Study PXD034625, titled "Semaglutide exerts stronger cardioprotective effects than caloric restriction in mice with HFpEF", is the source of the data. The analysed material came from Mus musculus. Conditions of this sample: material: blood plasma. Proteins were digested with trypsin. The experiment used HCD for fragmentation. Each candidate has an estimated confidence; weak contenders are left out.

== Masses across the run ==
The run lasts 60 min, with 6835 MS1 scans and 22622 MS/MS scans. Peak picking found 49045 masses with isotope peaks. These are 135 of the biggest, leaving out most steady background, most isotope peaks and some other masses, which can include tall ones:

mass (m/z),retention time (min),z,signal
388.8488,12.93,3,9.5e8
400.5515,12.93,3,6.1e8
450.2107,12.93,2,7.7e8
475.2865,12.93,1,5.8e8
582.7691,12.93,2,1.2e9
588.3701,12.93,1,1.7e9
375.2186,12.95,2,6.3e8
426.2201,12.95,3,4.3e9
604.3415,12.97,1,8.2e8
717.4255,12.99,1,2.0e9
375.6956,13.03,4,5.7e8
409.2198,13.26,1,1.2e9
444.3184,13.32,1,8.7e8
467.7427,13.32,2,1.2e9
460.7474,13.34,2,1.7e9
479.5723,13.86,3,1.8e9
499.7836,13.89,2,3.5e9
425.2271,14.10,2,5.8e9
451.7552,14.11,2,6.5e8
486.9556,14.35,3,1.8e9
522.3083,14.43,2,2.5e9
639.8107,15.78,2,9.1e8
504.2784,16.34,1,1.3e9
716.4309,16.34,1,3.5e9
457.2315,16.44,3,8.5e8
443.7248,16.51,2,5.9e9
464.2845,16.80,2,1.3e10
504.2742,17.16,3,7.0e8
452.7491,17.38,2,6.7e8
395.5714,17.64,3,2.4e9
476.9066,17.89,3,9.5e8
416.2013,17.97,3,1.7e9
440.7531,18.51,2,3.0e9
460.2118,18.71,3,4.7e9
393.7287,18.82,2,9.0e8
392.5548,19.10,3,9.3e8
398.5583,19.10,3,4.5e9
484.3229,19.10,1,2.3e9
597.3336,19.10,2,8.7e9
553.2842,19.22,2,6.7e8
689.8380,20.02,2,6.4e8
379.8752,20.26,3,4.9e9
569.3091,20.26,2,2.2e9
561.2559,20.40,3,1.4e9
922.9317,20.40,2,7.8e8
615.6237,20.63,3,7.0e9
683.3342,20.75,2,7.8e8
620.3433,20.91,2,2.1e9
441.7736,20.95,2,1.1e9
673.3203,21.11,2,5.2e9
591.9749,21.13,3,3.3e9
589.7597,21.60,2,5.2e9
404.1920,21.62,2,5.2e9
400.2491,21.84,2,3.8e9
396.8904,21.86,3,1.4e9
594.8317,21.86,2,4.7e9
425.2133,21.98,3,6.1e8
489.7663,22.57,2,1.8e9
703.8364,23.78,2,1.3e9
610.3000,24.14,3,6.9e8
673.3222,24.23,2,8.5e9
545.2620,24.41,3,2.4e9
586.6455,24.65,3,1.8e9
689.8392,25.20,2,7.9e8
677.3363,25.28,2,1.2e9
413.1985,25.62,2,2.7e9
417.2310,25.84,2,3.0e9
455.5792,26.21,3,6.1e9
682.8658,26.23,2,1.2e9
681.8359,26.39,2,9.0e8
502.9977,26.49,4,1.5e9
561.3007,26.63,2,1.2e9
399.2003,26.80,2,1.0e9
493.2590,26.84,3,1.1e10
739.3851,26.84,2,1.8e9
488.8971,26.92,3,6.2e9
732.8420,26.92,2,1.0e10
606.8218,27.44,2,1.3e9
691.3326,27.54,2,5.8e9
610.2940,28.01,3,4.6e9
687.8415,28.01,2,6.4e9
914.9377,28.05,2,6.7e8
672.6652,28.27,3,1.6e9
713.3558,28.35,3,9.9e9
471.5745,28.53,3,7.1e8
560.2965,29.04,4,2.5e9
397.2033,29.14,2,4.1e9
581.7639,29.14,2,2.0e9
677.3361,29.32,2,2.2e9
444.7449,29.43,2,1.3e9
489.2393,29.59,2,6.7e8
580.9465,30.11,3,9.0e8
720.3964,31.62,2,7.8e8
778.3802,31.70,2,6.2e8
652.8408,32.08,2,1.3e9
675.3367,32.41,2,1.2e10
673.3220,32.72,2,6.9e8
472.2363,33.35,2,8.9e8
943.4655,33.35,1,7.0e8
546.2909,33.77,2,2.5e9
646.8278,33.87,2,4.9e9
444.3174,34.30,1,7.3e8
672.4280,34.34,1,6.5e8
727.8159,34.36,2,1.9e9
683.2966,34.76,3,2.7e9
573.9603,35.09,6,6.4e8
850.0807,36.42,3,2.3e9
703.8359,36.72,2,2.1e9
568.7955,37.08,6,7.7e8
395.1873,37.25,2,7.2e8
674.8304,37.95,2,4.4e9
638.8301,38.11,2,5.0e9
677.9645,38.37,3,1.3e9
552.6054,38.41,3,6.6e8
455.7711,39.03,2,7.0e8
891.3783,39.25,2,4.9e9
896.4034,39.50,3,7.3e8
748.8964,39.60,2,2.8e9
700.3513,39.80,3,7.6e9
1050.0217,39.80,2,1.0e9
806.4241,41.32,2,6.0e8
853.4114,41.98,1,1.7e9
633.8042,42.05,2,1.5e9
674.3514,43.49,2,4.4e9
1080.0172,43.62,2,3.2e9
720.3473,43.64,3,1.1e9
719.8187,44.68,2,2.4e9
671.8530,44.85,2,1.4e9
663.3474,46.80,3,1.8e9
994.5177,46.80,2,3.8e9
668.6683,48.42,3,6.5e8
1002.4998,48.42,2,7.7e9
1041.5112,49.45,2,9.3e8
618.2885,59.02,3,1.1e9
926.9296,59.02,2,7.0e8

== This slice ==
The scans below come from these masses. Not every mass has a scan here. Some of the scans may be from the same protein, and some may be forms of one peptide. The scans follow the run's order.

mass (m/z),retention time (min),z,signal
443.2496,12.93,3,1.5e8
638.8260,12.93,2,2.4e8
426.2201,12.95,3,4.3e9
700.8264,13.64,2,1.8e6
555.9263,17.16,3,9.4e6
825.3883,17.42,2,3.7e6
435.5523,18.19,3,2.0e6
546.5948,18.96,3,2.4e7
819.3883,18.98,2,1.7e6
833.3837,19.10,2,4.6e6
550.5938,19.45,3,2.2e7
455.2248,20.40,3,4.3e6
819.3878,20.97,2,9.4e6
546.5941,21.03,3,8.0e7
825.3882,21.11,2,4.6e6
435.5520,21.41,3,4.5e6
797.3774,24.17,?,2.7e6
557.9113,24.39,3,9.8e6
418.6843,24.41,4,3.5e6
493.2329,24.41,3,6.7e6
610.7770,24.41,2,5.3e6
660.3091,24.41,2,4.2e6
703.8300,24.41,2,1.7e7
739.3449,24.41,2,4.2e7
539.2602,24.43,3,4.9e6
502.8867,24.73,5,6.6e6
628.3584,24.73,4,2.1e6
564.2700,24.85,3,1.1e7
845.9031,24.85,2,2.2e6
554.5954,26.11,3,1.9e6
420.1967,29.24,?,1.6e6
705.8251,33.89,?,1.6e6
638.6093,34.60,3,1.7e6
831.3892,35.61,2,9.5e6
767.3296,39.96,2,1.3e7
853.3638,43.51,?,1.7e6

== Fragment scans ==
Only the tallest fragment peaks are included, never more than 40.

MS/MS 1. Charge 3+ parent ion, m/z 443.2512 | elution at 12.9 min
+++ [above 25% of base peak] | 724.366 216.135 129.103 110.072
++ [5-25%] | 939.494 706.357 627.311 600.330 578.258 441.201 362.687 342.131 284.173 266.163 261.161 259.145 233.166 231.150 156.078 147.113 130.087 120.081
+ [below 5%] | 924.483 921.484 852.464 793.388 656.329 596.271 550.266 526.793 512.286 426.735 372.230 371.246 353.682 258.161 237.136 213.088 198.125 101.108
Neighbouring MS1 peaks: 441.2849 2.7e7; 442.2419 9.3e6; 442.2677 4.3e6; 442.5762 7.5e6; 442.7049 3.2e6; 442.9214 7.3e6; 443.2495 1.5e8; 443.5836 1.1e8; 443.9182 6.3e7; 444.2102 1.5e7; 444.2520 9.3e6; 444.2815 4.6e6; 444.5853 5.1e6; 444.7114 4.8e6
Interpretation: KFISKPN(deam)EVHK [very high]
Protein: Immunoglobulin heavy constant mu (Ighm, P01872)
Interpreted peaks:
147.113 y1
284.173 y2
512.286 y4
627.311 y5
724.366 y6
362.687 y6^2
852.464 y7
426.735 y7^2
939.494 y8
526.793 y9^2
600.330 y10^2
129.103 y1-H2O
130.087 y1-NH3
266.163 y2-H2O
706.357 y6-H2O
353.682 y6-H2O^2
921.484 y8-H2O
258.161 b2-H2O
259.145 b2-NH3
371.246 b3-H2O
372.230 b3-NH3
101.108 a1
198.125 SK-H2O internal
213.088 PN(deam) internal
216.135 SK internal
233.166 FI-CO internal
237.136 VH internal
261.161 FI internal
342.131 PN(deam)E internal
441.201 PN(deam)EV internal
578.258 PN(deam)EVH internal
110.072 H immonium
120.081 F immonium

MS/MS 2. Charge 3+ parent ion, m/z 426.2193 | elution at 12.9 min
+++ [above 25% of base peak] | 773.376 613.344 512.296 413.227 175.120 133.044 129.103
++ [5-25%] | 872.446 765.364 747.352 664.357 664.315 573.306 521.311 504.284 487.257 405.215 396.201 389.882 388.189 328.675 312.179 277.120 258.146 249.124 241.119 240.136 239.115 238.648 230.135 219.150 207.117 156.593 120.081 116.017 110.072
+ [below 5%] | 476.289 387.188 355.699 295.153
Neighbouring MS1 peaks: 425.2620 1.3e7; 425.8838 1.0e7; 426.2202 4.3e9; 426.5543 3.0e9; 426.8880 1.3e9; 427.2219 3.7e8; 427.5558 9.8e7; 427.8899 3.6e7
Interpretation: KEFVC(cam)TVTHR [very high]
Protein: Immunoglobulin heavy constant mu (Ighm, P01872)
Interpreted peaks:
175.120 y1
312.179 y2
156.593 y2^2
413.227 y3
207.117 y3^2
512.296 y4
613.344 y5
773.376 y6
387.188 y6^2
872.446 y7
258.146 b2
405.215 b3
504.284 b4
664.315 b5
765.364 b6
295.153 y2-NH3
396.201 y3-NH3
240.136 b2-H2O
241.119 b2-NH3
388.189 b3-NH3
487.257 b4-NH3
747.352 b6-H2O
476.289 a4
239.115 TH internal
249.124 EF-CO internal
277.120 EF internal
110.072 H immonium
120.081 F immonium
133.044 C(cam) immonium

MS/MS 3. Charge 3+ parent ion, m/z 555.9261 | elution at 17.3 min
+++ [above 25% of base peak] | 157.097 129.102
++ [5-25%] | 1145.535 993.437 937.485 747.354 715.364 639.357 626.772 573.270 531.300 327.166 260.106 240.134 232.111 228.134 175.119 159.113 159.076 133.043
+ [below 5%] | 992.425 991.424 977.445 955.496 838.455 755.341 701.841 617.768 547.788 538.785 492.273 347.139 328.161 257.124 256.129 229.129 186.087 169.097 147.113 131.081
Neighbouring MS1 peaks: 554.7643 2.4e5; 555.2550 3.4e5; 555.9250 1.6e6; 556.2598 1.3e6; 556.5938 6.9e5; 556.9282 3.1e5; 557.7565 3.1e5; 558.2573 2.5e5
Interpretation: GVASVC(cam)VEDW(diox)NNRK [low]
Protein: Immunoglobulin heavy constant mu (Ighm, P01872), if the peptide is right
Interpreted peaks:
147.113 y1
531.300 y4
993.437 y7
626.772 y9^2
755.341 y12^2
157.097 b2
228.134 b3
617.768 y9-H2O^2
129.102 a2
131.081 AS-CO internal
159.076 AS internal
232.111 VC(cam)-CO internal
260.106 VC(cam) internal
347.139 SVC(cam) internal
133.043 C(cam) immonium

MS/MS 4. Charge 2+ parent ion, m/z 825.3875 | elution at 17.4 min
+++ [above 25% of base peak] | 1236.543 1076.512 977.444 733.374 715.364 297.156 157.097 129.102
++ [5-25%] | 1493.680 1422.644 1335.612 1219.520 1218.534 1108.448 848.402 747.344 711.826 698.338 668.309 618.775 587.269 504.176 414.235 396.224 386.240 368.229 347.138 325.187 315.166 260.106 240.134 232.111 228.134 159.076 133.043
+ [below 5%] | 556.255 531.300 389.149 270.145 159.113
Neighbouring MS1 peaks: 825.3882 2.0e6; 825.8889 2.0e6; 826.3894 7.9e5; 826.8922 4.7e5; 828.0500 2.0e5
Interpretation: GVASVC(cam)VEDW(ox)NNRK [high]
Protein: Immunoglobulin heavy constant mu (Ighm, P01872)
Interpreted peaks:
531.300 y4
733.374 y5
848.402 y6
977.444 y7
1076.512 y8
1236.543 y9
618.775 y9^2
1335.612 y10
668.309 y10^2
1422.644 y11
711.826 y11^2
1493.680 y12
747.344 y12^2
157.097 b2
228.134 b3
315.166 b4
414.235 b5
1218.534 y9-H2O
1219.520 y9-NH3
297.156 b4-H2O
396.224 b5-H2O
556.255 b6-H2O
129.102 a2
386.240 a5
159.076 AS internal
232.111 VC(cam)-CO internal
260.106 VC(cam) internal
347.138 SVC(cam) internal
389.149 C(cam)VE internal
504.176 C(cam)VED internal
587.269 W(ox)NNR internal
133.043 C(cam) immonium

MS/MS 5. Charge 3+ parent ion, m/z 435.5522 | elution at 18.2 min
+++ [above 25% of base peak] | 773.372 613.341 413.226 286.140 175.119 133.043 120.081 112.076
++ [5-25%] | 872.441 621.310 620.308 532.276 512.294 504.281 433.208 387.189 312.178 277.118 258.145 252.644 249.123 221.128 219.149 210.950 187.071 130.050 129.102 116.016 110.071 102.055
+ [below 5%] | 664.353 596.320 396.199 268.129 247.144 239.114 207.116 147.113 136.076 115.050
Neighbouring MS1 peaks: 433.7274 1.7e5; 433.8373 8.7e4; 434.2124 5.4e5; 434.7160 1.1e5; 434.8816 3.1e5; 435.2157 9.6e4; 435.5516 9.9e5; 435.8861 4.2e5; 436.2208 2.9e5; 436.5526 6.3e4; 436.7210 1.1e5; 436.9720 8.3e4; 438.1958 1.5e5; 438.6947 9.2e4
Interpretation: (fo)-KEFVC(cam)TVTHR [low]; K(fo)EFVC(cam)TVTHR [very low]
Protein: Immunoglobulin heavy constant mu (Ighm, P01872), if the peptide is right
Interpreted peaks, taking the likeliest candidate:
175.119 y1
312.178 y2
413.226 y3
207.116 y3^2
512.294 y4
613.341 y5
773.372 y6
387.189 y6^2
872.441 y7
286.140 b2
433.208 b3
532.276 b4
396.199 y3-NH3
596.320 y5-NH3
268.129 b2-H2O
129.102 a1
258.145 a2
504.281 a4
219.149 FV-CO internal
239.114 TH internal
247.144 FV internal
249.123 EF-CO internal
277.118 EF internal
102.055 E immonium
110.071 H immonium
120.081 F immonium
133.043 C(cam) immonium

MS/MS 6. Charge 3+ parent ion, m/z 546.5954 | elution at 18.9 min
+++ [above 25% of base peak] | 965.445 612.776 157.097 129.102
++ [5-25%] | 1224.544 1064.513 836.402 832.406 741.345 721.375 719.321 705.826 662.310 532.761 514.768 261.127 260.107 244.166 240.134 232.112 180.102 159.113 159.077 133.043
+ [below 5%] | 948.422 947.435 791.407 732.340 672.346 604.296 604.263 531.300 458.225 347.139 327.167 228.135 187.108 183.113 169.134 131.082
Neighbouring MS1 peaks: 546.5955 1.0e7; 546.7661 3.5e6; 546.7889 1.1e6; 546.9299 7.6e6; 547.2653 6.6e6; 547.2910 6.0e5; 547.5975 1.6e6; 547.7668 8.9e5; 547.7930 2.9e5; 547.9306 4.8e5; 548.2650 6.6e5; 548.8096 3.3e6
Relative to scan 4, the neutral mass is about 12.00 Da lighter. The peaks in common include scan 4's b2, b3 and y4. Moved by the same mass: that scan's y5 to 721.375, y6 to 836.402, y7 to 965.445, y8 to 1064.513, y9 to 1224.544.
Interpretation: GVASVC(cam)VEDW(kyn)NNRK [high]
Protein: Immunoglobulin heavy constant mu (Ighm, P01872)
Interpreted peaks:
531.300 y4
721.375 y5
836.402 y6
965.445 y7
1064.513 y8
532.761 y8^2
1224.544 y9
612.776 y9^2
662.310 y10^2
705.826 y11^2
741.345 y12^2
157.097 b2
228.135 b3
947.435 y7-H2O
948.422 y7-NH3
604.263 y9-NH3^2
732.340 y12-H2O^2
129.102 a2
131.082 AS-CO internal
159.077 AS internal
159.113 SV-CO internal
187.108 SV internal
232.112 VC(cam)-CO internal
260.107 VC(cam) internal
347.139 SVC(cam) internal
133.043 C(cam) immonium

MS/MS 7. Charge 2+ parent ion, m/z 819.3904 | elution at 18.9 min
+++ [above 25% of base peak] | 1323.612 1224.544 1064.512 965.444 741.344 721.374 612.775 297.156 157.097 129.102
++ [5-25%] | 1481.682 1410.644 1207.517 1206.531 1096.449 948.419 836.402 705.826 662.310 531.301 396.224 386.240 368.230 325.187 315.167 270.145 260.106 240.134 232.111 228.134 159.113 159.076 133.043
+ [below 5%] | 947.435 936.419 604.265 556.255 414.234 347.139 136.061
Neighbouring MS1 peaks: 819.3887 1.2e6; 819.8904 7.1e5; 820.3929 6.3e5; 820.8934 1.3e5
Same neutral mass as scan 6, at another charge and at about the same time. Recurring here: scan 6's y6, y7, y8, y9, y9^2, y10^2, y11^2 and y12^2.
Interpretation: GVASVC(cam)VEDW(kyn)NNRK [high]
Protein: Immunoglobulin heavy constant mu (Ighm, P01872)
Interpreted peaks:
531.301 y4
721.374 y5
836.402 y6
965.444 y7
1064.512 y8
1224.544 y9
612.775 y9^2
1323.612 y10
662.310 y10^2
1410.644 y11
705.826 y11^2
1481.682 y12
741.344 y12^2
157.097 b2
228.134 b3
315.167 b4
414.234 b5
947.435 y7-H2O
948.419 y7-NH3
1206.531 y9-H2O
1207.517 y9-NH3
604.265 y9-NH3^2
297.156 b4-H2O
396.224 b5-H2O
556.255 b6-H2O
129.102 a2
386.240 a5
159.076 AS internal
232.111 VC(cam)-CO internal
260.106 VC(cam) internal
347.139 SVC(cam) internal
133.043 C(cam) immonium

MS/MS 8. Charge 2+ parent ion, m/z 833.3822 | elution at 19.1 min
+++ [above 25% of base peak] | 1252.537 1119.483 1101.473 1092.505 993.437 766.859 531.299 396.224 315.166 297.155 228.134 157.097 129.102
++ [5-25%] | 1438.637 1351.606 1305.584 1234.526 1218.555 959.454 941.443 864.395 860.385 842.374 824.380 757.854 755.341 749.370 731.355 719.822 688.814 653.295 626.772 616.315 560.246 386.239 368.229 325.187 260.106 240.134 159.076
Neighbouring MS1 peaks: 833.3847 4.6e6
Against scan 4, this peptide measures about 15.99 Da heavier. Shared peaks include scan 4's b2, b3, b4 and y4. Moved by the same mass: that scan's y5 to 749.370, y6 to 864.395, y7 to 993.437, y8 to 1092.505, y9 to 1252.537.
Interpretation: GVASVC(cam)VEDW(diox)NNRK [high]
Protein: Immunoglobulin heavy constant mu (Ighm, P01872)
Interpreted peaks:
531.299 y4
749.370 y5
864.395 y6
993.437 y7
1092.505 y8
1252.537 y9
626.772 y9^2
1351.606 y10
1438.637 y11
719.822 y11^2
755.341 y12^2
157.097 b2
228.134 b3
315.166 b4
1234.526 y9-H2O
297.155 b4-H2O
396.224 b5-H2O
129.102 a2
824.380 prec-H2O^2
159.076 AS internal
260.106 VC(cam) internal

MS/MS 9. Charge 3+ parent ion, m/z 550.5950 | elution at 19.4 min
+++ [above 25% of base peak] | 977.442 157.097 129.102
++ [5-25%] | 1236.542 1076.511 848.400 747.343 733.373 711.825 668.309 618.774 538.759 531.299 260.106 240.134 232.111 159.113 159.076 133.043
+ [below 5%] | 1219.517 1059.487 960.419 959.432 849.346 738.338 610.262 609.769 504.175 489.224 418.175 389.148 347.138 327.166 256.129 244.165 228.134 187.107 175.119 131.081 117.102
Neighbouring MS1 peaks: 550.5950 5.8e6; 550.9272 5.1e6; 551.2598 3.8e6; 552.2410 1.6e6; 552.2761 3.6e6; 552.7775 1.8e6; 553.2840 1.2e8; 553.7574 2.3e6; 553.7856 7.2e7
The same neutral mass as scan 4, in a different charge state, but 2 min later. The peaks in common include that scan's y6, y7, y8, y9, y9^2, y10^2, y11^2 and y12^2.
Interpretation: GVASVC(cam)VEDW(ox)NNRK [high]
Protein: Immunoglobulin heavy constant mu (Ighm, P01872)
Interpreted peaks:
531.299 y4
733.373 y5
848.400 y6
977.442 y7
489.224 y7^2
1076.511 y8
538.759 y8^2
1236.542 y9
618.774 y9^2
668.309 y10^2
711.825 y11^2
747.343 y12^2
157.097 b2
228.134 b3
959.432 y7-H2O
960.419 y7-NH3
1059.487 y8-NH3
1219.517 y9-NH3
609.769 y9-H2O^2
610.262 y9-NH3^2
738.338 y12-H2O^2
129.102 a2
131.081 AS-CO internal
159.076 AS internal
159.113 SV-CO internal
187.107 SV internal
232.111 VC(cam)-CO internal
260.106 VC(cam) internal
347.138 SVC(cam) internal
389.148 C(cam)VE internal
418.175 ASVC(cam) internal
504.175 C(cam)VED internal
133.043 C(cam) immonium

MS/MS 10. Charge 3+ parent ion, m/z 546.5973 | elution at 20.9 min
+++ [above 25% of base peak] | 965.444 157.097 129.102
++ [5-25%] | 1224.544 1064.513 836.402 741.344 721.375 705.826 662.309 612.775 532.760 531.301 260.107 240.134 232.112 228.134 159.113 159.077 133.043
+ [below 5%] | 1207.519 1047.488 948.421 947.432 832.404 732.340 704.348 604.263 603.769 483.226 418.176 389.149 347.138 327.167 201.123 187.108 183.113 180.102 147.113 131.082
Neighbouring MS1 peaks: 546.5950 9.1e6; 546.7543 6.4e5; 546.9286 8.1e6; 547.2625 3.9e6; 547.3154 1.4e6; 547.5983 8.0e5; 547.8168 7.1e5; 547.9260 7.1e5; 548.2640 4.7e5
The same neutral mass as scan 7, in a different charge state, but 2 min later. The peaks in common include that scan's y6, y7, y8, y9, y9^2, y10^2, y11^2 and y12^2.
Interpretation: GVASVC(cam)VEDW(kyn)NNRK [high]
Protein: Immunoglobulin heavy constant mu (Ighm, P01872)
Interpreted peaks:
147.113 y1
531.301 y4
721.375 y5
836.402 y6
965.444 y7
483.226 y7^2
1064.513 y8
532.760 y8^2
1224.544 y9
612.775 y9^2
662.309 y10^2
705.826 y11^2
741.344 y12^2
157.097 b2
228.134 b3
704.348 y5-NH3
947.432 y7-H2O
948.421 y7-NH3
1047.488 y8-NH3
1207.519 y9-NH3
603.769 y9-H2O^2
604.263 y9-NH3^2
732.340 y12-H2O^2
129.102 a2
131.082 AS-CO internal
159.077 AS internal
159.113 SV-CO internal
187.108 SV internal
232.112 VC(cam)-CO internal
260.107 VC(cam) internal
347.138 SVC(cam) internal
389.149 C(cam)VE internal
418.176 ASVC(cam) internal
133.043 C(cam) immonium

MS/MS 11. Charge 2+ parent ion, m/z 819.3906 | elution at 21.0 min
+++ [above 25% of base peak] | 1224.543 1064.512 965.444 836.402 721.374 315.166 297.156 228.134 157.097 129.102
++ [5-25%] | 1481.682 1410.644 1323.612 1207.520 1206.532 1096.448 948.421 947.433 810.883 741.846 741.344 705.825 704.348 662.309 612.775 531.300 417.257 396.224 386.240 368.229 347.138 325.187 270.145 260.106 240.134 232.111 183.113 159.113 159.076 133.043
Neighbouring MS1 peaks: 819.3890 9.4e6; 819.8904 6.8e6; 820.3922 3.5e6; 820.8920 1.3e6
The same precursor as scan 7, but 2 min later. Recurring here: that scan's y9, y9^2, y10, y10^2, y11, y11^2, y12 and y12^2.
Interpretation: GVASVC(cam)VEDW(kyn)NNRK [high]
Protein: Immunoglobulin heavy constant mu (Ighm, P01872)
Interpreted peaks:
417.257 y3
531.300 y4
721.374 y5
836.402 y6
965.444 y7
1064.512 y8
1224.543 y9
612.775 y9^2
1323.612 y10
662.309 y10^2
1410.644 y11
705.825 y11^2
1481.682 y12
741.344 y12^2
157.097 b2
228.134 b3
315.166 b4
704.348 y5-NH3
947.433 y7-H2O
948.421 y7-NH3
1206.532 y9-H2O
1207.520 y9-NH3
297.156 b4-H2O
396.224 b5-H2O
129.102 a2
810.883 prec-NH3^2
159.076 AS internal
232.111 VC(cam)-CO internal
260.106 VC(cam) internal
347.138 SVC(cam) internal
133.043 C(cam) immonium
741.846 y12^2 M+1

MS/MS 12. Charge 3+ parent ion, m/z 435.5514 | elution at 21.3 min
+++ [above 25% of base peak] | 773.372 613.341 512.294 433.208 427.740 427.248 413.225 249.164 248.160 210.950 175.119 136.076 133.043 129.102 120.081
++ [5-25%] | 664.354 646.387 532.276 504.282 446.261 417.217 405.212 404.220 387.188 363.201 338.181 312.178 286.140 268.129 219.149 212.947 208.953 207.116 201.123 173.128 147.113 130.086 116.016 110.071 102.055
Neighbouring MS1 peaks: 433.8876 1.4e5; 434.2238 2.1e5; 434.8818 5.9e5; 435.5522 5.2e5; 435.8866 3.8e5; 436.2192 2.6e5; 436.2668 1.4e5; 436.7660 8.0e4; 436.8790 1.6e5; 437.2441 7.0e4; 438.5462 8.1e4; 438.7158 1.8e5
Interpretation: (fo)-KEFVC(cam)TVTHR [very low]; K(fo)EFVC(cam)TVTHR [very low]
Protein: Immunoglobulin heavy constant mu (Ighm, P01872), if the peptide is right
Interpreted peaks, taking the likeliest candidate:
175.119 y1
312.178 y2
413.225 y3
207.116 y3^2
512.294 y4
613.341 y5
773.372 y6
387.188 y6^2
286.140 b2
433.208 b3
532.276 b4
268.129 b2-H2O
129.102 a1
405.212 a3
504.282 a4
173.128 TV-CO internal
201.123 TV internal
338.181 VTH internal
102.055 E immonium
110.071 H immonium
120.081 F immonium
133.043 C(cam) immonium

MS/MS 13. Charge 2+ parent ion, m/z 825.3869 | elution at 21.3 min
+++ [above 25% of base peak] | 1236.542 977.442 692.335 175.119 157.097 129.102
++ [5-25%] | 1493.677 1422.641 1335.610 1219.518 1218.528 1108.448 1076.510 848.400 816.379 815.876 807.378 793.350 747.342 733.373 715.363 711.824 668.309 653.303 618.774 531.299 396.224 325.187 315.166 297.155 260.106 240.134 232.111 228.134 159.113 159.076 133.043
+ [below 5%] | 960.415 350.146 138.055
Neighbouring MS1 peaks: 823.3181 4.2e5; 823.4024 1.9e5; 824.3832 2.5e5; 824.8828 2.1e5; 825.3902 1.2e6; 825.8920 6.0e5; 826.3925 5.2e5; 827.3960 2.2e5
Same precursor as scan 4, but 4 min later. Recurring here: that scan's y9, y9^2, y10, y10^2, y11, y11^2, y12 and y12^2.
Interpretation: GVASVC(cam)VEDW(ox)NNRK [high]
Protein: Immunoglobulin heavy constant mu (Ighm, P01872)
Interpreted peaks:
531.299 y4
733.373 y5
848.400 y6
977.442 y7
1076.510 y8
1236.542 y9
618.774 y9^2
1335.610 y10
668.309 y10^2
1422.641 y11
711.824 y11^2
1493.677 y12
747.342 y12^2
157.097 b2
228.134 b3
315.166 b4
960.415 y7-NH3
1218.528 y9-H2O
1219.518 y9-NH3
297.155 b4-H2O
396.224 b5-H2O
129.102 a2
816.379 prec-H2O^2
159.076 AS internal
232.111 VC(cam)-CO internal
260.106 VC(cam) internal
133.043 C(cam) immonium

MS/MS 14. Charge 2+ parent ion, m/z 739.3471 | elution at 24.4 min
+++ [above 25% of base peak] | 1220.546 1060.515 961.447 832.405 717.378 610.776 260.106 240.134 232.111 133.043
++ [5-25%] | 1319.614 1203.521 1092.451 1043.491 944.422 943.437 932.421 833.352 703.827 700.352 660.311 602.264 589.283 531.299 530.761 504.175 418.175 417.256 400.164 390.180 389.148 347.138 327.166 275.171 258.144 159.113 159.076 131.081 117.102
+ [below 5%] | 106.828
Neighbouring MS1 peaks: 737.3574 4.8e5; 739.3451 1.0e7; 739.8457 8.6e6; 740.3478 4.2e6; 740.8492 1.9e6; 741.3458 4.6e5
Interpretation: ASVC(cam)VEDWNNRK [very high]
Protein: Immunoglobulin heavy constant mu (Ighm, P01872)
Interpreted peaks:
417.256 y3
531.299 y4
717.378 y5
832.405 y6
961.447 y7
1060.515 y8
530.761 y8^2
1220.546 y9
610.776 y9^2
1319.614 y10
660.311 y10^2
703.827 y11^2
159.076 b2
258.144 b3
418.175 b4
700.352 y5-NH3
943.437 y7-H2O
944.422 y7-NH3
1043.491 y8-NH3
1203.521 y9-NH3
602.264 y9-NH3^2
240.134 b3-H2O
400.164 b4-H2O
131.081 a2
390.180 a4
232.111 VC(cam)-CO internal
260.106 VC(cam) internal
347.138 SVC(cam) internal
389.148 C(cam)VE internal
504.175 C(cam)VED internal
133.043 C(cam) immonium

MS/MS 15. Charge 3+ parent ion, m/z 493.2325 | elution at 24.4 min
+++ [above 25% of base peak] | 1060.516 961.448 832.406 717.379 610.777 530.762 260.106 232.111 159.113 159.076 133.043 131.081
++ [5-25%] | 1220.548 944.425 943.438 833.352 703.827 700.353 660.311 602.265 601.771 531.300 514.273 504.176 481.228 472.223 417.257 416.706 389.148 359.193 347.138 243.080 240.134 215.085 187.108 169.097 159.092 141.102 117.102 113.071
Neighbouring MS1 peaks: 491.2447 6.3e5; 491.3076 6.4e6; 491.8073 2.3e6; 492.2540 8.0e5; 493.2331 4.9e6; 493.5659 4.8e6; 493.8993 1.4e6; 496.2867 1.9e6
The same neutral mass as scan 14, at another charge and at about the same time. The peaks in common include scan 14's y6, y7, y8, y8^2, y9, y9^2, y10^2 and y11^2.
Interpretation: ASVC(cam)VEDWNNRK [very high]
Protein: Immunoglobulin heavy constant mu (Ighm, P01872)
Interpreted peaks:
417.257 y3
531.300 y4
717.379 y5
359.193 y5^2
832.406 y6
416.706 y6^2
961.448 y7
481.228 y7^2
1060.516 y8
530.762 y8^2
1220.548 y9
610.777 y9^2
660.311 y10^2
703.827 y11^2
159.076 b2
514.273 y4-NH3
700.353 y5-NH3
943.438 y7-H2O
944.425 y7-NH3
472.223 y7-H2O^2
601.771 y9-H2O^2
602.265 y9-NH3^2
240.134 b3-H2O
131.081 a2
159.113 SV-CO internal
169.097 SV-H2O internal
187.108 SV internal
232.111 VC(cam)-CO internal
260.106 VC(cam) internal
347.138 SVC(cam) internal
389.148 C(cam)VE internal
504.176 C(cam)VED internal
133.043 C(cam) immonium
159.092 W immonium

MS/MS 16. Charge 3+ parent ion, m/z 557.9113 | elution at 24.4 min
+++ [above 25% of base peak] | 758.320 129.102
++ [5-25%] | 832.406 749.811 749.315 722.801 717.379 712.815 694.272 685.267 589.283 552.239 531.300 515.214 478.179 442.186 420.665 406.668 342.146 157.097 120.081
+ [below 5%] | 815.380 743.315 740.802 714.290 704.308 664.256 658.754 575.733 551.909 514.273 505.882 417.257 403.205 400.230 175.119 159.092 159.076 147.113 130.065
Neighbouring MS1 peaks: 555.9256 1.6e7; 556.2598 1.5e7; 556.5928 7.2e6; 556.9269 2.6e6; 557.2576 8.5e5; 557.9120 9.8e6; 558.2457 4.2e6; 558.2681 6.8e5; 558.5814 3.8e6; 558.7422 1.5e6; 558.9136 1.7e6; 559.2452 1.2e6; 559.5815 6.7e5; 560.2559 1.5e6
Against scan 8, the neutral mass is about 5.96 Da heavier. Recurring here: scan 8's b2 and y4. Shifted by that mass, divided by the ion's charge: scan 8's y11^2 to 722.801, y12^2 to 758.320.
Interpretation: GVASVC(cam)VEDWNNRK and a calcium ion in place of two protons (+37.947 Da), position not fixed by the fragments [high]
Protein: Immunoglobulin heavy constant mu (Ighm, P01872)
Interpreted peaks:
147.113 y1
417.257 y3
531.300 y4
717.379 y5
832.406 y6
722.801 y11^2
758.320 y12^2
505.882 y12^3
157.097 b2
400.230 y3-NH3
514.273 y4-NH3
815.380 y6-NH3
714.290 y11-NH3^2
749.315 y12-H2O^2
749.811 y12-NH3^2
129.102 a2
551.909 prec-H2O^3
552.239 prec-NH3^3
159.076 AS internal
159.092 W immonium

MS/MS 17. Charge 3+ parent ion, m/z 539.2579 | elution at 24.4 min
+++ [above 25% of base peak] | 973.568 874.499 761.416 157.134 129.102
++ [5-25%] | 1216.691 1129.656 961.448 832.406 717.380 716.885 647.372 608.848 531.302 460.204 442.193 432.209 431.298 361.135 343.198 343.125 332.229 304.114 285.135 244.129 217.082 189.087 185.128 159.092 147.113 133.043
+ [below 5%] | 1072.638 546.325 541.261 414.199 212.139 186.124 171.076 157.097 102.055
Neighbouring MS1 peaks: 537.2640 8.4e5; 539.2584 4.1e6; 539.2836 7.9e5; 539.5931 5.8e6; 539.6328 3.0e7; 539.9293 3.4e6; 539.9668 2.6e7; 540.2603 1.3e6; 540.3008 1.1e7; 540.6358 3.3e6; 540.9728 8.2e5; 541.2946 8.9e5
Interpretation: GVAS(-h2o)VC(cam)VEDWNNRK [very low]
Protein: Immunoglobulin heavy constant mu (Ighm, P01872), if the peptide is right
Interpreted peaks:
147.113 y1
531.302 y4
717.380 y5
832.406 y6
961.448 y7
157.097 b2
129.102 a2
102.055 E immonium
133.043 C(cam) immonium
159.092 W immonium

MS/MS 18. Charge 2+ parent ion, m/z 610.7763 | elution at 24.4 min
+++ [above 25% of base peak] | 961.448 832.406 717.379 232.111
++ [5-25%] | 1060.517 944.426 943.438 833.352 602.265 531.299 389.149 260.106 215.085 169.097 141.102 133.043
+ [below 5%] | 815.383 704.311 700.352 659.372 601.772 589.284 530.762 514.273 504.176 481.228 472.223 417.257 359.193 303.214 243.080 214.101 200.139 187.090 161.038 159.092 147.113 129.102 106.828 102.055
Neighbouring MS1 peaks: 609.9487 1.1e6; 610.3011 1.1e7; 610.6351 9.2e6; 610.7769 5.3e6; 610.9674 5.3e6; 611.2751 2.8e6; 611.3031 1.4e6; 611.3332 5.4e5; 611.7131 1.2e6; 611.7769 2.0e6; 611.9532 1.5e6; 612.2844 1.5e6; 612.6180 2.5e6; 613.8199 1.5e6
Compared with scan 15, the neutral mass is about 257.14 Da lighter. The two peak together, so the shorter may have broken off the longer in the ion source. The peaks in common include that scan's y4, y5, y5^2, y6, y7, y7^2, y8 and y8^2.
Interpretation: C(cam)VEDWNNRK [very high]
Protein: Immunoglobulin heavy constant mu (Ighm, P01872)
Interpreted peaks:
147.113 y1
303.214 y2
417.257 y3
531.299 y4
717.379 y5
359.193 y5^2
832.406 y6
961.448 y7
481.228 y7^2
1060.517 y8
530.762 y8^2
260.106 b2
389.149 b3
504.176 b4
129.102 y1-H2O
514.273 y4-NH3
700.352 y5-NH3
815.383 y6-NH3
943.438 y7-H2O
944.426 y7-NH3
472.223 y7-H2O^2
133.043 a1
232.111 a2
601.772 prec-H2O^2
602.265 prec-NH3^2
102.055 E immonium
159.092 W immonium

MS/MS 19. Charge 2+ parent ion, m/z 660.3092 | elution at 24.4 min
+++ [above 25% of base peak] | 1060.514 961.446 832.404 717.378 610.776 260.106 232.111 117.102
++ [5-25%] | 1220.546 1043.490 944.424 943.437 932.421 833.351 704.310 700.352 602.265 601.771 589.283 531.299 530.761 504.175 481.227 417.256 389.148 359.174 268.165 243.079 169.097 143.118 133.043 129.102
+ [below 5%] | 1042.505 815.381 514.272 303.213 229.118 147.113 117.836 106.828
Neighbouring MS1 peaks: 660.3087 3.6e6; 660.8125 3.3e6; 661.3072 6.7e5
Against scan 18, this peptide measures about 99.07 Da heavier. The two peak together, so the shorter may have broken off the longer in the ion source. Shared peaks include that scan's y3, y4, y5, y6, y7, y7^2, y8 and y8^2. Moved by the same mass: that scan's b2 to 359.174 (b3 here).
Interpretation: VC(cam)VEDWNNRK [very high]
Protein: Immunoglobulin heavy constant mu (Ighm, P01872)
Interpreted peaks:
147.113 y1
303.213 y2
417.256 y3
531.299 y4
717.378 y5
832.404 y6
961.446 y7
481.227 y7^2
1060.514 y8
530.761 y8^2
1220.546 y9
610.776 y9^2
260.106 b2
359.174 b3
129.102 y1-H2O
514.272 y4-NH3
700.352 y5-NH3
815.381 y6-NH3
943.437 y7-H2O
944.424 y7-NH3
1042.505 y8-H2O
1043.490 y8-NH3
601.771 y9-H2O^2
602.265 y9-NH3^2
232.111 a2
229.118 VE internal
389.148 C(cam)VE internal
504.175 C(cam)VED internal
133.043 C(cam) immonium

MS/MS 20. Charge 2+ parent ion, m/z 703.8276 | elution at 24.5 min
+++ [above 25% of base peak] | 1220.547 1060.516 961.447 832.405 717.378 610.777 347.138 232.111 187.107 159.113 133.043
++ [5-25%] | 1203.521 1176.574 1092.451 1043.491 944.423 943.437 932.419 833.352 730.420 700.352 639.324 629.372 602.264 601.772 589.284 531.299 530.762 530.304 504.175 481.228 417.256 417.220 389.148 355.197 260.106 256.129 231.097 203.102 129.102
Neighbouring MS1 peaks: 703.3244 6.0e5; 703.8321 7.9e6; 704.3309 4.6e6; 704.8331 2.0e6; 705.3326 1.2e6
Compared with scan 15, the neutral mass is about 71.04 Da lighter. The two peak together, so the shorter may have broken off the longer in the ion source. Recurring here: scan 15's y5, y6, y7, y7^2, y8, y8^2, y9 and y9^2.
Interpretation: SVC(cam)VEDWNNRK [very high]
Protein: Immunoglobulin heavy constant mu (Ighm, P01872)
Interpreted peaks:
417.256 y3
531.299 y4
717.378 y5
832.405 y6
961.447 y7
481.228 y7^2
1060.516 y8
530.762 y8^2
1220.547 y9
610.777 y9^2
187.107 b2
347.138 b3
129.102 y1-H2O
700.352 y5-NH3
943.437 y7-H2O
944.423 y7-NH3
1043.491 y8-NH3
1203.521 y9-NH3
601.772 y9-H2O^2
602.264 y9-NH3^2
159.113 a2
232.111 VC(cam)-CO internal
260.106 VC(cam) internal
389.148 C(cam)VE internal
504.175 C(cam)VED internal
133.043 C(cam) immonium

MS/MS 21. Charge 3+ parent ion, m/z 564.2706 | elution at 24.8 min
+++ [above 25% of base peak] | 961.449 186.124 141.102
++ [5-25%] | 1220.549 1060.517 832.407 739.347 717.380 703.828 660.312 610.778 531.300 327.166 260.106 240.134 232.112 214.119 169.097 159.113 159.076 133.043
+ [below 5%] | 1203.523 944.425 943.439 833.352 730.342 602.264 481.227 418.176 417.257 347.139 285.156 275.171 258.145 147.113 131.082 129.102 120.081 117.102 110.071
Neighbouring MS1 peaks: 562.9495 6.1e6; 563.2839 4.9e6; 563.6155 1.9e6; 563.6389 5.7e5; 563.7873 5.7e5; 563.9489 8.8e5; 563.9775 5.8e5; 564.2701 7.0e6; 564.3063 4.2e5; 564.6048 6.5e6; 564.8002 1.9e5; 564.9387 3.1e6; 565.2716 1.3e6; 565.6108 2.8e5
Compared with scan 16, this peptide measures about 19.08 Da heavier. Recurring here: that scan's y1, y3, y4, y5 and y6.
Interpretation: (cam)-GVASVC(cam)VEDWNNRK [moderate]
Protein: Immunoglobulin heavy constant mu (Ighm, P01872), if the peptide is right
Interpreted peaks:
147.113 y1
417.257 y3
531.300 y4
717.380 y5
832.407 y6
961.449 y7
481.227 y7^2
1060.517 y8
1220.549 y9
610.778 y9^2
660.312 y10^2
703.828 y11^2
739.347 y12^2
214.119 b2
285.156 b3
129.102 y1-H2O
943.439 y7-H2O
944.425 y7-NH3
1203.523 y9-NH3
602.264 y9-NH3^2
186.124 a2
131.082 AS-CO internal
159.076 AS internal
232.112 VC(cam)-CO internal
240.134 VAS-H2O internal
258.145 VAS internal
260.106 VC(cam) internal
347.139 SVC(cam) internal
418.176 ASVC(cam) internal
133.043 C(cam) immonium

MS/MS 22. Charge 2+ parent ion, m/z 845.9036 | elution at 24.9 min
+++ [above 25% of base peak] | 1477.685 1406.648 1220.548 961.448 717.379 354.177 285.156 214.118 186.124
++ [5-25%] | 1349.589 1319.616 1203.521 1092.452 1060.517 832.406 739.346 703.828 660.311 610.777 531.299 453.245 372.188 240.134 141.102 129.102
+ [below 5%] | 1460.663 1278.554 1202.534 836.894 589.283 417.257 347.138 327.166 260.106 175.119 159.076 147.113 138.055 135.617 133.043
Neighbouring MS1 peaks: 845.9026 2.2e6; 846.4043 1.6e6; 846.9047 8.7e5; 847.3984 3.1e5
Against scan 16, the neutral mass is about 19.08 Da heavier. Shared peaks include scan 16's y1, y3, y4, y5 and y6.
Interpretation: (cam)-GVASVC(cam)VEDWNNRK [moderate]
Protein: Immunoglobulin heavy constant mu (Ighm, P01872), if the peptide is right
Interpreted peaks:
147.113 y1
417.257 y3
531.299 y4
717.379 y5
832.406 y6
961.448 y7
1060.517 y8
1220.548 y9
610.777 y9^2
1319.616 y10
660.311 y10^2
1406.648 y11
703.828 y11^2
1477.685 y12
739.346 y12^2
214.118 b2
285.156 b3
372.188 b4
129.102 y1-H2O
1202.534 y9-H2O
1203.521 y9-NH3
1460.663 y12-NH3
354.177 b4-H2O
453.245 b5-H2O
186.124 a2
836.894 prec-H2O^2
159.076 AS internal
260.106 VC(cam) internal
347.138 SVC(cam) internal
133.043 C(cam) immonium

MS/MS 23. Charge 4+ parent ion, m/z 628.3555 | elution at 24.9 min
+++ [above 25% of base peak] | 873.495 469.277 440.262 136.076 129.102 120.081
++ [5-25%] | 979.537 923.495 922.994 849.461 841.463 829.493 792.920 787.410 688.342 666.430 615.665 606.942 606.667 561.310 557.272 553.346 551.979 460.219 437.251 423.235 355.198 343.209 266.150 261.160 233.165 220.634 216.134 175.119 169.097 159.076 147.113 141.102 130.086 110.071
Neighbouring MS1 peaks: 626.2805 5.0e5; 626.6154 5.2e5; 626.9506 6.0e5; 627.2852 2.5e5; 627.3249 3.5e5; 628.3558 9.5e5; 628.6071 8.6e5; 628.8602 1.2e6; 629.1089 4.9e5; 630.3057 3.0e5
Interpretation: FISKPNEVHKHPPAVYLLPPAR [high]
Protein: Immunoglobulin heavy constant mu (Ighm, P01872)
Interpreted peaks:
175.119 y1
343.209 y3
440.262 y4
220.634 y4^2
553.346 y5
666.430 y6
829.493 y7
261.160 b2
841.463 b15^2
561.310 b15^3
922.994 b16^2
615.665 b16^3
979.537 b17^2
423.235 y4-NH3
233.165 a2
141.102 PA-CO internal
169.097 PA internal
216.134 SK internal
266.150 PPA internal
110.071 H immonium
120.081 F immonium
136.076 Y immonium
923.495 b16^2 M+1

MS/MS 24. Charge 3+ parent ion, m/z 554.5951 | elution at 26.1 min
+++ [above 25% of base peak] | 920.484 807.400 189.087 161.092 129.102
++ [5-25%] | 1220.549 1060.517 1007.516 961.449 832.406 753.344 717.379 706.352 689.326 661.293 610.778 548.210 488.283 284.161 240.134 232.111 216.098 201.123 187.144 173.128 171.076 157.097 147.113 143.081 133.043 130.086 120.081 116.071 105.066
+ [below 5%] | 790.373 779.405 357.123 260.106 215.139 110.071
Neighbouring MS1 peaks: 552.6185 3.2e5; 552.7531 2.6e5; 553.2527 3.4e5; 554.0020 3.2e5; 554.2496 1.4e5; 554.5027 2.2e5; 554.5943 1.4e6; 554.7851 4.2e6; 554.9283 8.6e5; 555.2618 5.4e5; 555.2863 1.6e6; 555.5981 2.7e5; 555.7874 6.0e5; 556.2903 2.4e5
Relative to scan 16, this peptide measures about 9.95 Da lighter. Shared peaks include that scan's b2, y1, y5 and y6. Moved by the same mass, divided by the ion's charge: that scan's y12^2 to 753.344.
Interpretation: GVAS(fo)VC(cam)VEDWNNRK [high]
Protein: Immunoglobulin heavy constant mu (Ighm, P01872)
Interpreted peaks:
147.113 y1
717.379 y5
832.406 y6
961.449 y7
1060.517 y8
1220.549 y9
610.778 y9^2
753.344 y12^2
157.097 b2
130.086 y1-NH3
129.102 a2
133.043 C(cam) immonium

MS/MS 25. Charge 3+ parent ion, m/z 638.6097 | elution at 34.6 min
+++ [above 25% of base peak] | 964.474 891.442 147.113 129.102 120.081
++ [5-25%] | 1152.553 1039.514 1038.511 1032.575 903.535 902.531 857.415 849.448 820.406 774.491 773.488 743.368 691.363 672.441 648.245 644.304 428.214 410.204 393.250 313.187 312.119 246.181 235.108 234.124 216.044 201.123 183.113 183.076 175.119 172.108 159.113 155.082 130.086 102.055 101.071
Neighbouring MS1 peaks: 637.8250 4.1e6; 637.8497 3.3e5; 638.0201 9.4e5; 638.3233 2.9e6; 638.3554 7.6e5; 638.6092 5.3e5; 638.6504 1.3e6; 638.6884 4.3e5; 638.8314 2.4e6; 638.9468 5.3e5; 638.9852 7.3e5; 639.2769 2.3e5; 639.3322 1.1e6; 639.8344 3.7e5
Interpretation: HM(ox)SEFM(ox)EC(cam)NLDELVK [very low]
Protein: Proteasome subunit alpha type-1 (Psma1, Q9R1P4), if the peptide is right
Interpreted peaks:
147.113 y1
246.181 y2
648.245 b5
129.102 y1-H2O
130.086 y1-NH3
102.055 E immonium
120.081 F immonium

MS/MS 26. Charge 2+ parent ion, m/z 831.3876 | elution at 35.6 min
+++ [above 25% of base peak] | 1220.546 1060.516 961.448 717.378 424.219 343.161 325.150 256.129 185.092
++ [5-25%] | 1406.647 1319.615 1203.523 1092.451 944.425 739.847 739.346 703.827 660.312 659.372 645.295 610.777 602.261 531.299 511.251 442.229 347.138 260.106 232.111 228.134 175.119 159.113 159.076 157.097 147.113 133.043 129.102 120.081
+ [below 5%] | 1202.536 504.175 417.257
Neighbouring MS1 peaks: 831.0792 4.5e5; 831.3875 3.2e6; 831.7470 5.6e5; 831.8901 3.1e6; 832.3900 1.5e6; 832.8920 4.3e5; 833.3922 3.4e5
Same neutral mass as scan 24, in a different charge state, but 9 min later. A modification may sit on another residue here, which would move the fragments between the two sites. Shared peaks include scan 24's y1, y5, y7, y8, y9 and y9^2.
Interpretation: (fo)-GVASVC(cam)VEDWNNRK [high]
Protein: Immunoglobulin heavy constant mu (Ighm, P01872)
Interpreted peaks:
147.113 y1
417.257 y3
531.299 y4
717.378 y5
961.448 y7
1060.516 y8
1220.546 y9
610.777 y9^2
1319.615 y10
660.312 y10^2
1406.647 y11
703.827 y11^2
739.346 y12^2
185.092 b2
256.129 b3
343.161 b4
442.229 b5
602.261 b6
129.102 y1-H2O
944.425 y7-NH3
1202.536 y9-H2O
1203.523 y9-NH3
325.150 b4-H2O
424.219 b5-H2O
157.097 a2
228.134 a3
159.076 AS internal
232.111 VC(cam)-CO internal
260.106 VC(cam) internal
347.138 SVC(cam) internal
504.175 C(cam)VED internal
133.043 C(cam) immonium
739.847 y12^2 M+1

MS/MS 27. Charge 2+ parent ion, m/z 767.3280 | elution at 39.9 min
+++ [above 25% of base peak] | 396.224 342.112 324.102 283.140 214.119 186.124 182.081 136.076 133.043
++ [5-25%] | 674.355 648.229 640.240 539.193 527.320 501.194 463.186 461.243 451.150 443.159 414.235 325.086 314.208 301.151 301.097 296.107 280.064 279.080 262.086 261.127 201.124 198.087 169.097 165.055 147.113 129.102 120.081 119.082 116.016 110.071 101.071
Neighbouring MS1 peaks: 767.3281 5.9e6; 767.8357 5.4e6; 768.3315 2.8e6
Interpretation: NVSLIM(ox)SDTGGTC(cam)Y [very high]
Protein: Immunoglobulin heavy constant mu (Ighm, P01872)
Interpreted peaks:
182.081 y1
342.112 y2
443.159 y3
214.119 b2
301.151 b3
414.235 b4
527.320 b5
674.355 b6
324.102 y2-H2O
539.193 y5-H2O
640.240 y6-H2O
283.140 b3-H2O
396.224 b4-H2O
186.124 a2
201.124 SL internal
261.127 IM(ox) internal
262.086 TC(cam) internal
314.208 SLI internal
451.150 M(ox)SDT internal
461.243 SLIM(ox) internal
463.186 IM(ox)SD internal
133.043 C(cam) immonium
136.076 Y immonium

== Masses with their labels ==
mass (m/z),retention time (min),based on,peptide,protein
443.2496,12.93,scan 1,KFISKPN(deam)EVHK,Ighm
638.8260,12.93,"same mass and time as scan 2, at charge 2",KEFVC(cam)TVTHR,Ighm
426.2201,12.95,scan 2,KEFVC(cam)TVTHR,Ighm
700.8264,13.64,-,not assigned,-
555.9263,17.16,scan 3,GVASVC(cam)VEDW(diox)NNRK (only a guess),"Ighm, if the peptide is right"
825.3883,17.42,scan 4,GVASVC(cam)VEDW(ox)NNRK,Ighm
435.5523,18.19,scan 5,(fo)-KEFVC(cam)TVTHR (only a guess),"Ighm, if the peptide is right"
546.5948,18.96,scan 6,GVASVC(cam)VEDW(kyn)NNRK,Ighm
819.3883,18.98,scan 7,GVASVC(cam)VEDW(kyn)NNRK,Ighm
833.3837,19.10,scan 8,GVASVC(cam)VEDW(diox)NNRK,Ighm
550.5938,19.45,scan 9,GVASVC(cam)VEDW(ox)NNRK,Ighm
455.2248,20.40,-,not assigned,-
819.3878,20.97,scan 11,GVASVC(cam)VEDW(kyn)NNRK,Ighm
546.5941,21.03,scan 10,GVASVC(cam)VEDW(kyn)NNRK,Ighm
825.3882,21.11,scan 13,GVASVC(cam)VEDW(ox)NNRK,Ighm
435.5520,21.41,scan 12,(fo)-KEFVC(cam)TVTHR (only a guess),"Ighm, if the peptide is right"
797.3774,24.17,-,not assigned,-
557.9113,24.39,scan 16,GVASVC(cam)VEDWNNRK with a calcium ion in place of two protons (+37.947 Da) (unlocalised),Ighm
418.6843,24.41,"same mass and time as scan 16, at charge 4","GVASVC(cam)VEDWNNRK, carrying a calcium ion in place of two protons (+37.947 Da) at an undetermined site",Ighm
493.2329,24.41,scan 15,ASVC(cam)VEDWNNRK,Ighm
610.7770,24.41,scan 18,C(cam)VEDWNNRK,Ighm
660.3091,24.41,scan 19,VC(cam)VEDWNNRK,Ighm
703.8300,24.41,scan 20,SVC(cam)VEDWNNRK,Ighm
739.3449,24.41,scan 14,ASVC(cam)VEDWNNRK,Ighm
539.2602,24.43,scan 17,GVAS(-h2o)VC(cam)VEDWNNRK (only a guess),"Ighm, if the peptide is right"
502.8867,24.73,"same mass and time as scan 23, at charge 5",FISKPNEVHKHPPAVYLLPPAR,Ighm
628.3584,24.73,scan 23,FISKPNEVHKHPPAVYLLPPAR,Ighm
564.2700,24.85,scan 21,(cam)-GVASVC(cam)VEDWNNRK (uncertain),"Ighm, if the peptide is right"
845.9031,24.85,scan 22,(cam)-GVASVC(cam)VEDWNNRK (uncertain),"Ighm, if the peptide is right"
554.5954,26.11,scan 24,GVAS(fo)VC(cam)VEDWNNRK,Ighm
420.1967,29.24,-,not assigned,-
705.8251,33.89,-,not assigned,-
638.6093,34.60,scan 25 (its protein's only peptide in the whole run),HM(ox)SEFM(ox)EC(cam)NLDELVK (only a guess),"Psma1, if the peptide is right (rests on one peptide)"
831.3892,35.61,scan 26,(fo)-GVASVC(cam)VEDWNNRK,Ighm
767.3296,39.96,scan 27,NVSLIM(ox)SDTGGTC(cam)Y,Ighm
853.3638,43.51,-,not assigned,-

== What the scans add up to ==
- Scans 1, 2, 4, 6, 7, 8, 9, 10, 11, 13, 14, 15, 16, 18, 19, 20, 23, 24, 26 and 27: 9 peptides of Immunoglobulin heavy constant mu (Ighm, P01872). These scans cover residues 287-309, 317-339 and 441-454 of its 454 residues. Scans 3, 5, 12, 17, 21 and 22 may belong here too.